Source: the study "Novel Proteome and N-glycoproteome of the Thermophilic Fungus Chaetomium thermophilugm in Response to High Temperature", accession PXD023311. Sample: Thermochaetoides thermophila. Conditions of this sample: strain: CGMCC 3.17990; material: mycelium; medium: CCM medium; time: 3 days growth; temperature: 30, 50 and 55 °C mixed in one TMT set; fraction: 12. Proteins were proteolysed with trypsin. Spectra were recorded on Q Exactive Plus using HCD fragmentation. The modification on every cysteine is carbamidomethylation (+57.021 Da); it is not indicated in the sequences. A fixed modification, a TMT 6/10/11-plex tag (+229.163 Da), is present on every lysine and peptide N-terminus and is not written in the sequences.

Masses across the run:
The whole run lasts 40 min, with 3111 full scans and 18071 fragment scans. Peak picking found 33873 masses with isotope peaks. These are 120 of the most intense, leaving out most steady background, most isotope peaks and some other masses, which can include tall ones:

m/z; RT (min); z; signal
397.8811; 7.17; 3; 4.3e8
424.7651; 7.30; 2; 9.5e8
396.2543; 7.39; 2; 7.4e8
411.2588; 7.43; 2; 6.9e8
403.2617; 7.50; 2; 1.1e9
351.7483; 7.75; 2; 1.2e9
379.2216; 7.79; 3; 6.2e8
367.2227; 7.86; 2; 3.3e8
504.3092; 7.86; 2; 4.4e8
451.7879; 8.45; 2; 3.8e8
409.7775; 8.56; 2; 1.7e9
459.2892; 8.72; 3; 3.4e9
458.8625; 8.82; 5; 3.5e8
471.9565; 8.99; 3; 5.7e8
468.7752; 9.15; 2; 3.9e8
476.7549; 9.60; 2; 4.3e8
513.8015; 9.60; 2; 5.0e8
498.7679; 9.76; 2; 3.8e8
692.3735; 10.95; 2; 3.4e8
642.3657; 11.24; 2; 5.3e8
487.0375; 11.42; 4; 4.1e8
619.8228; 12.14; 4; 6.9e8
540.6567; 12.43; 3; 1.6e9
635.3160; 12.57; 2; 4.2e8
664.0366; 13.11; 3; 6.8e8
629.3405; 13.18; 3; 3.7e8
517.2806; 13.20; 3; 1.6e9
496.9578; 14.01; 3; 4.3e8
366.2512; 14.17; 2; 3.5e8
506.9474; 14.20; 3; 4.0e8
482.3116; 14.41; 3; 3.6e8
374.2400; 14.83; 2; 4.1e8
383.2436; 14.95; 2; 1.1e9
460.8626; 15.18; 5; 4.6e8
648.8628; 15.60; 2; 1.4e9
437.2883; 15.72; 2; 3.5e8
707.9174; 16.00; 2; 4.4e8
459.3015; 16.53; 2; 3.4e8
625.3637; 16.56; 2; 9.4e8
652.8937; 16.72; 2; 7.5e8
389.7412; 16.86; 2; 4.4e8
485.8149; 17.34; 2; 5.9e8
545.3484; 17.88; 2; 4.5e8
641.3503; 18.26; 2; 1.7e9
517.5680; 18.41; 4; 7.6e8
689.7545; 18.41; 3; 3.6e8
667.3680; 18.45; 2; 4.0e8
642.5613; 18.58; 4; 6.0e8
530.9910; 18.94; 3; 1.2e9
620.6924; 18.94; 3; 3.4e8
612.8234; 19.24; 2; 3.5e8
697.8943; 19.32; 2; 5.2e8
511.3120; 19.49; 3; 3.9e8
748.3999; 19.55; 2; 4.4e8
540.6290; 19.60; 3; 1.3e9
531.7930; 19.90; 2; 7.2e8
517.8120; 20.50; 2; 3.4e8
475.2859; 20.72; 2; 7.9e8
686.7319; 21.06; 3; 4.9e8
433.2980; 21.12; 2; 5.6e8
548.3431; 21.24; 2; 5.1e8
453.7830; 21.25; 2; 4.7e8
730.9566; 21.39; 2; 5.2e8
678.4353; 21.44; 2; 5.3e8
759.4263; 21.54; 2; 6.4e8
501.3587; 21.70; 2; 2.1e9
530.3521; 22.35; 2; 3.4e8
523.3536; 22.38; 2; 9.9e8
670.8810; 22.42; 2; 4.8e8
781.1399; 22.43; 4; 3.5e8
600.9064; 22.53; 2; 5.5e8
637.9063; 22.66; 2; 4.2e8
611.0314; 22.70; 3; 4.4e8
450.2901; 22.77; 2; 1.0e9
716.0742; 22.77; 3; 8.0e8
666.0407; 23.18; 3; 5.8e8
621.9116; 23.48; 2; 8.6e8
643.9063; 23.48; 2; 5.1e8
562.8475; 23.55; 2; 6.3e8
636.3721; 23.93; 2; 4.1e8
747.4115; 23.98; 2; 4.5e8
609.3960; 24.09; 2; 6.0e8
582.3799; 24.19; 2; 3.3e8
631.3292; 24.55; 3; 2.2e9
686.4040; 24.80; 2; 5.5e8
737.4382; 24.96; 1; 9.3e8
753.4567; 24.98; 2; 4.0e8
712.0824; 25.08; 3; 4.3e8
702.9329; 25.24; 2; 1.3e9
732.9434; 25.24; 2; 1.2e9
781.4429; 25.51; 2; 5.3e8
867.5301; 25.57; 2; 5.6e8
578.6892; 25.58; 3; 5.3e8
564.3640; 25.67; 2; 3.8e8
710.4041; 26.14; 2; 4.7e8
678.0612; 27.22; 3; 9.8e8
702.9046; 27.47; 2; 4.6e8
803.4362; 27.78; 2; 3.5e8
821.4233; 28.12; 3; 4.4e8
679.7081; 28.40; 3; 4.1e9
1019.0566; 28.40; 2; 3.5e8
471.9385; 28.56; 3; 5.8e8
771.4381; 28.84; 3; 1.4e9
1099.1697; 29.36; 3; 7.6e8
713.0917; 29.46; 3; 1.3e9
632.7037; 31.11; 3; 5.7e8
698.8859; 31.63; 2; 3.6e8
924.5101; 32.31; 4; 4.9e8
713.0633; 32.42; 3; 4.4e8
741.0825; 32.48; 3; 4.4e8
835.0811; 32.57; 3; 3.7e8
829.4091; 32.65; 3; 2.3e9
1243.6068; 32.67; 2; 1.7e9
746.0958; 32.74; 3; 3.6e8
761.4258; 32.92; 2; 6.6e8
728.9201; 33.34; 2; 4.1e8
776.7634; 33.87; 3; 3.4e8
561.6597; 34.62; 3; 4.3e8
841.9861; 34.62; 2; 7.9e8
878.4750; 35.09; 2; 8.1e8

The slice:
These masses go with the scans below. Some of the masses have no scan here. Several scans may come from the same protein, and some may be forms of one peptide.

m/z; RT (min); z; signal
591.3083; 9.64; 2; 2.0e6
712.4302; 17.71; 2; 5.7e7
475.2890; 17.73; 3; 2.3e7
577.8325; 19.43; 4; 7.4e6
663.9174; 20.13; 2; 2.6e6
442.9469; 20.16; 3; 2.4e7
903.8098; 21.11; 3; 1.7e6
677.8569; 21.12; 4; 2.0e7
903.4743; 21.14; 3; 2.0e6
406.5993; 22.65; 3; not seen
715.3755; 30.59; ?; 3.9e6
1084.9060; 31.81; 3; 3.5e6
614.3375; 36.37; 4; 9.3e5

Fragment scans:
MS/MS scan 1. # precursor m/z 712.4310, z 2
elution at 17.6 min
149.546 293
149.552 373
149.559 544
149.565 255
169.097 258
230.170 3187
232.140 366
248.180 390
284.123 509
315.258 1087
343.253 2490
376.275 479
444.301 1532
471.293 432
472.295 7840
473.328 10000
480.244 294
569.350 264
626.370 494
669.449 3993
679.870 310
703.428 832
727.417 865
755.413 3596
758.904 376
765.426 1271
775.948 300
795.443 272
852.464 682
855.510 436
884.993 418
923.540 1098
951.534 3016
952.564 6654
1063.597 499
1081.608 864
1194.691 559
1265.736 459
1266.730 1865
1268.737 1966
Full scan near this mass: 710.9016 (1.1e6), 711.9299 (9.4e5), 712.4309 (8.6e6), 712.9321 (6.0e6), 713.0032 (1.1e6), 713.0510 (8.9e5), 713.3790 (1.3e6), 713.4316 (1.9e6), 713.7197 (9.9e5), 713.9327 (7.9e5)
Ions assigned: whole tag (230.170); internal-EPG (284.123); a1+ (315.258); b1+ (343.253); y1+ (376.275); a2+ (444.301); b2+ (472.295); y2+ (473.328); internal-PGEPV (480.244); b3+ (569.350); b4+ (626.370); y4+ (669.449); parent-H2O++ (703.428); a5+ (727.417); b5+ (755.413); b6+ (852.464); y6+ (855.510); a7+ (923.540); b7+ (951.534); y7+ (952.564); y8-H2O+ (1063.597); y8+ (1081.608)
Candidate peptides:
1. LEPGEPVPK | very high
Protein: AMP-activated protein kinase glycogen-binding domain-containing protein (CTHT_0046280, G0S9L1, Chaetomium thermophilum)

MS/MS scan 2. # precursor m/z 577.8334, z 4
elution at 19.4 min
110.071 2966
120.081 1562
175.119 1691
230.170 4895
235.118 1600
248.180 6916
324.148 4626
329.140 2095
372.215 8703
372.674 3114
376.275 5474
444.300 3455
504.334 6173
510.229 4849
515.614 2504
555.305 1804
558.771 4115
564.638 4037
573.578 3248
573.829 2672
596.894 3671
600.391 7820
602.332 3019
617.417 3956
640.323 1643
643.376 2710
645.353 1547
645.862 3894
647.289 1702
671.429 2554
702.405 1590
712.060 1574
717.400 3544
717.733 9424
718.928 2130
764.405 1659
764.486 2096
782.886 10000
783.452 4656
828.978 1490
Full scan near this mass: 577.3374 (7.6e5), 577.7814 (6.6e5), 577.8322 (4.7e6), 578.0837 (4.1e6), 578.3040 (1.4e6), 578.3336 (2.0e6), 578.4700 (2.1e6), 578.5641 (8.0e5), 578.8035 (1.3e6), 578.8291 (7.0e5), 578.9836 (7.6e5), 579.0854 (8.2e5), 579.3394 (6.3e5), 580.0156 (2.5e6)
Ions assigned: Imm-F (120.081); whole tag (230.170); b4++ (372.215); y1+ (376.275); y2+ (504.334); b9+++ (515.614); b7++ (558.771); b10+++ (564.638); parent-NH3++++ (573.578); parent-NH3++++ iso1 (573.829); y6++ (596.894); y3-NH3+ (600.391); b11+++ (602.332); y3+ (617.417); y8++ (718.928); b9-NH3++ (764.405); y4+ (764.486); y9++ (783.452)
Candidate peptides:
1. RELDEEDKAFLQK | very high
Protein: Uncharacterized protein (CTHT_0030750, G0S454, Chaetomium thermophilum)

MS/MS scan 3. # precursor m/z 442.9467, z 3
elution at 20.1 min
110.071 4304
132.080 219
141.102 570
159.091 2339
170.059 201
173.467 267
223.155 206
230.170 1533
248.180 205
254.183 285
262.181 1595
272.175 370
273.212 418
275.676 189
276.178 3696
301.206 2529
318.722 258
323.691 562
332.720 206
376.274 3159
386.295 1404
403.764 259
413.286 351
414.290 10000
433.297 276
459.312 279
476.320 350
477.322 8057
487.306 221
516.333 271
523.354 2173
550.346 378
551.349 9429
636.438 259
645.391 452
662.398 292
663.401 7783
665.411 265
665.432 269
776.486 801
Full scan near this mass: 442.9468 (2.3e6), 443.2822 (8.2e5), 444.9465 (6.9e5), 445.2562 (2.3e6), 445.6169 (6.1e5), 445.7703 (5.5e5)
Ions assigned: Imm-H (110.071); Imm-W (159.091); whole tag (230.170); a1+ (273.212); b3++ (276.178); b1+ (301.206); y3-NH3++ (323.691); b4++ (332.720); y1+ (376.274); a2+ (386.295); b2+ (414.290); y2-H2O+ (459.312); y2+ (477.322); a3+ (523.354); b3+ (551.349); y3-H2O+ (645.391); y3+ (663.401); y4+ (776.486)
Candidate peptides:
1. AIHIWTK | very high
Protein: CENP-V/GFA domain-containing protein (CTHT_0058930, G0SCZ6, Chaetomium thermophilum)

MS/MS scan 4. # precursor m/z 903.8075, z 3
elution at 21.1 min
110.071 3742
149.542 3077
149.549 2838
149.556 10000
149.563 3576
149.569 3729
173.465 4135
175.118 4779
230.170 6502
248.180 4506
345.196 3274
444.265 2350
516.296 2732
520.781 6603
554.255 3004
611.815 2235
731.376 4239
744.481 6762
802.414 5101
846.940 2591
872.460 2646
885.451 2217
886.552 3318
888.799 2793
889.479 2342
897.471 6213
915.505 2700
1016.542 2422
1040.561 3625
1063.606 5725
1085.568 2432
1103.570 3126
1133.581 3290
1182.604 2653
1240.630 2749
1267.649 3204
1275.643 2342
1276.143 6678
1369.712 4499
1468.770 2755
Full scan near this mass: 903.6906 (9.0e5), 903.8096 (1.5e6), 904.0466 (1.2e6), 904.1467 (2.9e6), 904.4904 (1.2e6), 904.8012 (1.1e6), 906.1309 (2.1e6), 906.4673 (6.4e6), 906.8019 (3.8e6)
Ions assigned: Imm-H (110.071); y1+ (175.118); whole tag (230.170); b1+ (345.196); b2+ (444.265); y6++ (520.781); y4+ (554.255); b10-H2O++ (611.815); b5+ (731.376); b6+ (802.414); y12++ (846.940); y13++ (897.471); b7+ (915.505); b8+ (1016.542); y6+ (1040.561); b9-H2O+ (1085.568); b9+ (1103.570); y19++ (1182.604); b10+ (1240.630); b19++ (1267.649); y9+ (1369.712); y10+ (1468.770)
Candidate peptides:
1. DVSAEALTSHVTLDKESYER picked at isotope +1 | very high
Protein: AMP-activated protein kinase glycogen-binding domain-containing protein (CTHT_0046280, G0S9L1, Chaetomium thermophilum)

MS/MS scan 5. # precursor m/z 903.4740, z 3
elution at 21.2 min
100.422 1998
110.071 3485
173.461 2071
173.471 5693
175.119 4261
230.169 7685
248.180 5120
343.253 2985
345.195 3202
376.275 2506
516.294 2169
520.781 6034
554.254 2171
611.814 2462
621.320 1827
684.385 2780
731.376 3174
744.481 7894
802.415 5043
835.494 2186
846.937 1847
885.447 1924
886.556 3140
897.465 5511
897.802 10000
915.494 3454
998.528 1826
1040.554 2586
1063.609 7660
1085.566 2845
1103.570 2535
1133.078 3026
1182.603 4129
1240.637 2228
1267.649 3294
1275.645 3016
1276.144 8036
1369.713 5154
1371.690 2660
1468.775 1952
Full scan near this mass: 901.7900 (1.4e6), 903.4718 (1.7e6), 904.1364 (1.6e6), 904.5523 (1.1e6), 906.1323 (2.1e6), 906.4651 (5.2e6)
Ions assigned: Imm-H (110.071); y1+ (175.119); whole tag (230.169); b1+ (345.195); y6++ (520.781); y4+ (554.254); b10-H2O++ (611.814); b5+ (731.376); b6+ (802.415); y12++ (846.937); y13++ (897.465); parent-NH3+++ (897.802); b7+ (915.494); b8-H2O+ (998.528); y6+ (1040.554); b9-H2O+ (1085.566); b9+ (1103.570); y18++ (1133.078); y19++ (1182.603); b10+ (1240.637); b19++ (1267.649); y9+ (1369.713); y10+ (1468.775)
Candidate peptides:
1. DVSAEALTSHVTLDKESYER | very high
Protein: AMP-activated protein kinase glycogen-binding domain-containing protein (CTHT_0046280, G0S9L1, Chaetomium thermophilum)

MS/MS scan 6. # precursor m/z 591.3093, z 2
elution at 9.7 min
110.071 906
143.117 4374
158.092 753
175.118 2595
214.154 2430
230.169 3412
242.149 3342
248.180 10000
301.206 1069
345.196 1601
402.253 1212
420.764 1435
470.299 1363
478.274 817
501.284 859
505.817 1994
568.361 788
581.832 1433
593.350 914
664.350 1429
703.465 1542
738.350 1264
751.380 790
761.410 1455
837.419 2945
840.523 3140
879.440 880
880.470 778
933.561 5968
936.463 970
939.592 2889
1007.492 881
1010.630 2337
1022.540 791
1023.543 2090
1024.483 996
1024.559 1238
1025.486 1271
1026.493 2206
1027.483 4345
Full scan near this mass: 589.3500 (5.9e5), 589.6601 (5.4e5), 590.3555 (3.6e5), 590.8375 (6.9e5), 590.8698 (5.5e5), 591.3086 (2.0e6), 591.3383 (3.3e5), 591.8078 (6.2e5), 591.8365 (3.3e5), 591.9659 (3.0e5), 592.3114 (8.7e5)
Ions assigned: y1-NH3+ (158.092); y1+ (175.118); whole tag (230.169); b1+ (345.196); b3+ (501.284); b4+ (664.350); y7+ (738.350); b5+ (751.380); y8+ (837.419); b6+ (879.440); b7+ (936.463); b8+ (1007.492)
Candidate peptides:
1. DVGYSQGAR | very high
Protein: beta-galactosidase (CTHT_0040740, G0SA23, Chaetomium thermophilum)

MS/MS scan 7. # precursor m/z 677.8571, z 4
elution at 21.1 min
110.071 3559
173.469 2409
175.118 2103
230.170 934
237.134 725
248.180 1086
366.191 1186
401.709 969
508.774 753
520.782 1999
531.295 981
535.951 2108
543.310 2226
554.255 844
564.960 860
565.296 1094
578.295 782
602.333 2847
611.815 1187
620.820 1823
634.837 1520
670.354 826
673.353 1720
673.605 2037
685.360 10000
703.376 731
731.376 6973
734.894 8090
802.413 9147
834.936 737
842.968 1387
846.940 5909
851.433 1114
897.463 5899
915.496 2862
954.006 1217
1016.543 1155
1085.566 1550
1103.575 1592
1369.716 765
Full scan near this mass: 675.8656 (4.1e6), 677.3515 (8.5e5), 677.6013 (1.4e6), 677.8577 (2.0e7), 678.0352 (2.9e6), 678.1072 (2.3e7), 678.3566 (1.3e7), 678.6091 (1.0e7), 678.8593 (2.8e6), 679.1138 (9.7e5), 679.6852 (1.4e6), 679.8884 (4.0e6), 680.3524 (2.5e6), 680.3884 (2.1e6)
The same neutral mass as scan 5, in a different charge state and at about the same time. The peaks in common include scan 5's b7+, b9+, y1+, y4+, y6++, y9+, y12++ and y13++.
Ions assigned: Imm-H (110.071); y1+ (175.118); whole tag (230.170); internal-HV (237.134); y6++ (520.782); b3+ (531.295); y11+++ (535.951); y4+ (554.255); y12+++ (564.960); y12+++ iso1 (565.296); y7++ (578.295); b4+ (602.333); b10-H2O++ (611.815); b10++ (620.820); y8++ (634.837); b11++ (670.354); parent-H2O++++ (673.353); parent-NH3++++ (673.605); y9++ (685.360); a5+ (703.376); b5+ (731.376); y10++ (734.894); b6+ (802.413); b14++ (834.936); y12++ (846.940); y13++ (897.463); b7+ (915.496); y14++ (954.006); b8+ (1016.543); b9-H2O+ (1085.566); b9+ (1103.575); y9+ (1369.716)
Candidate peptides:
1. DVSAEALTSHVTLDKESYER | very high
Protein: AMP-activated protein kinase glycogen-binding domain-containing protein (CTHT_0046280, G0S9L1, Chaetomium thermophilum)

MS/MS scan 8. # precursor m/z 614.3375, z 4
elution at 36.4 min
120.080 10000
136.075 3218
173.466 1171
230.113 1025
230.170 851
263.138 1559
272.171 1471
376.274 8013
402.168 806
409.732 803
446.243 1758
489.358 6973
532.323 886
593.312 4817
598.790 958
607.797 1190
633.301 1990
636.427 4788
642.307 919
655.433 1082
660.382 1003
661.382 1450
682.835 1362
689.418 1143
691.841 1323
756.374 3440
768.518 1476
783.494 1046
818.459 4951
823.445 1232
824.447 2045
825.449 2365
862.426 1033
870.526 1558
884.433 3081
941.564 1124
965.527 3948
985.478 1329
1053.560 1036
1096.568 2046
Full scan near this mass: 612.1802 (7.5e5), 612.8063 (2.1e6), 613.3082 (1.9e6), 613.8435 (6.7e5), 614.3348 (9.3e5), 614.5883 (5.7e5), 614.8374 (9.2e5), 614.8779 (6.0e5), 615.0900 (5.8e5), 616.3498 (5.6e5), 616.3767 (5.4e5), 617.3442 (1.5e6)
Ions assigned: Imm-F (120.080); Imm-Y (136.075); internal-QT (230.113); whole tag (230.170); y1+ (376.274); b2+ (446.243); y2+ (489.358); b3+ (593.312); y3+ (636.427); b4+ (756.374); y4+ (783.494); y5+ (870.526); b5+ (884.433); y6+ (941.564); b6+ (985.478); y16-H2O++ (1053.560)
Candidate peptides:
1. TDFYQTQTSVIASFFLK | very high
Protein: Uncharacterized protein (CTHT_0060070, G0SEX8, Chaetomium thermophilum)

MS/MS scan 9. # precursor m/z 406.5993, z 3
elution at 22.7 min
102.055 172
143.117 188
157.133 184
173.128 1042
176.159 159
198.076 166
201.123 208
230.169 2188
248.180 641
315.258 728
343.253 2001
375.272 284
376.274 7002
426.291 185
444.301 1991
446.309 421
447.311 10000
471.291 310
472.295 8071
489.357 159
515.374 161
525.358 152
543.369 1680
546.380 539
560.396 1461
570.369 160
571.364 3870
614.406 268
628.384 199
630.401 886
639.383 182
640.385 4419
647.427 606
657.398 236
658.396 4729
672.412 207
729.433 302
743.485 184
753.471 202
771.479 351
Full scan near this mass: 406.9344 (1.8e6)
Ions assigned: Imm-E (102.055); internal-SL-CO (173.128); internal-SL (201.123); whole tag (230.169); a1+ (315.258); b1+ (343.253); y1+ (376.274); a2+ (444.301); y2+ (447.311); b2+ (472.295); a3+ (543.369); y3+ (560.396); b3+ (571.364); y4-NH3+ (630.401); b4-H2O+ (640.385); y4+ (647.427); b4+ (658.396); a5+ (743.485); b5-H2O+ (753.471); b5+ (771.479)
Candidate peptides:
1. LEVSLAK | very high
Protein: Uncharacterized protein (CTHT_0060070, G0SEX8, Chaetomium thermophilum)

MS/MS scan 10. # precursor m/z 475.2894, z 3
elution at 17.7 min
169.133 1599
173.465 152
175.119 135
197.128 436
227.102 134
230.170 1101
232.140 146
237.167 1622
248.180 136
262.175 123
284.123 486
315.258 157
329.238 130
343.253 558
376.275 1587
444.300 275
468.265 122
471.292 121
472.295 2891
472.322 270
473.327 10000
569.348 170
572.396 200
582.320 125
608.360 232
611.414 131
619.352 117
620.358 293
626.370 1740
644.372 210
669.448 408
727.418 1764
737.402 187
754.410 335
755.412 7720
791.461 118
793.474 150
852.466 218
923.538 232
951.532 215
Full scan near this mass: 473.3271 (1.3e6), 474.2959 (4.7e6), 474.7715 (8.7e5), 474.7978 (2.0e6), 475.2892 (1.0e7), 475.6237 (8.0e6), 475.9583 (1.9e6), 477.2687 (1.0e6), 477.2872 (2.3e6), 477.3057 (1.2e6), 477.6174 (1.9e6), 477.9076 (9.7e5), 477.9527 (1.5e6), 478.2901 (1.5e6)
The same neutral mass as scan 1, in a different charge state and at about the same time. Shared peaks include that scan's b3+, b4+, b5+, b6+, b7+, y1+, y2+ and y4+.
Ions assigned: internal-PV-CO (169.133); internal-PV (197.128); internal-EP (227.102); whole tag (230.170); y2++ (237.167); internal-EPG (284.123); a1+ (315.258); b1+ (343.253); y1+ (376.275); a2+ (444.300); b2+ (472.295); y2+ (473.327); b3+ (569.348); y3+ (572.396); b4-H2O+ (608.360); b4+ (626.370); y4+ (669.448); a5+ (727.418); b5-H2O+ (737.402); b5+ (755.412); b6+ (852.466); a7+ (923.538); b7+ (951.532)
Candidate peptides:
1. LEPGEPVPK | very high
Protein: AMP-activated protein kinase glycogen-binding domain-containing protein (CTHT_0046280, G0S9L1, Chaetomium thermophilum)

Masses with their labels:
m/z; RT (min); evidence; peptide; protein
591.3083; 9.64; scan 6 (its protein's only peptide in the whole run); DVGYSQGAR; beta-galactosidase (G0SA23) (rests on one peptide)
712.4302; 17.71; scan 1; LEPGEPVPK; AMP-activated protein kinase glycogen-binding domain-containing protein (G0S9L1)
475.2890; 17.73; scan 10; LEPGEPVPK; AMP-activated protein kinase glycogen-binding domain-containing protein (G0S9L1)
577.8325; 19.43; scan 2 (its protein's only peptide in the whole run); RELDEEDKAFLQK; Uncharacterized protein (G0S454) (rests on one peptide)
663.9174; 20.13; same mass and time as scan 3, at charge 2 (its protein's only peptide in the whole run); AIHIWTK; CENP-V/GFA domain-containing protein (G0SCZ6) (rests on one peptide)
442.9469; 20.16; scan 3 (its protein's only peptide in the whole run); AIHIWTK; CENP-V/GFA domain-containing protein (G0SCZ6) (rests on one peptide)
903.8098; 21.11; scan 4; DVSAEALTSHVTLDKESYER picked at isotope +1; AMP-activated protein kinase glycogen-binding domain-containing protein (G0S9L1)
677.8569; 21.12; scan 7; DVSAEALTSHVTLDKESYER; AMP-activated protein kinase glycogen-binding domain-containing protein (G0S9L1)
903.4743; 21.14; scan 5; DVSAEALTSHVTLDKESYER; AMP-activated protein kinase glycogen-binding domain-containing protein (G0S9L1)
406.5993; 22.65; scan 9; LEVSLAK; Uncharacterized protein (G0SEX8)
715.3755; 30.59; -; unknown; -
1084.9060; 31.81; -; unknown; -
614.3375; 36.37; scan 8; TDFYQTQTSVIASFFLK; Uncharacterized protein (G0SEX8)

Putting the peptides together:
- Scans 1, 4, 5, 7 and 10: 2 peptides of AMP-activated protein kinase glycogen-binding domain-containing protein (CTHT_0046280, G0S9L1, Chaetomium thermophilum). These scans cover residues 280-308 of its 972 residues.
- Scans 8 and 9: 2 peptides of Uncharacterized protein (CTHT_0060070, G0SEX8, Chaetomium thermophilum). These scans cover residues 235-251 and 305-311 of its 339 residues.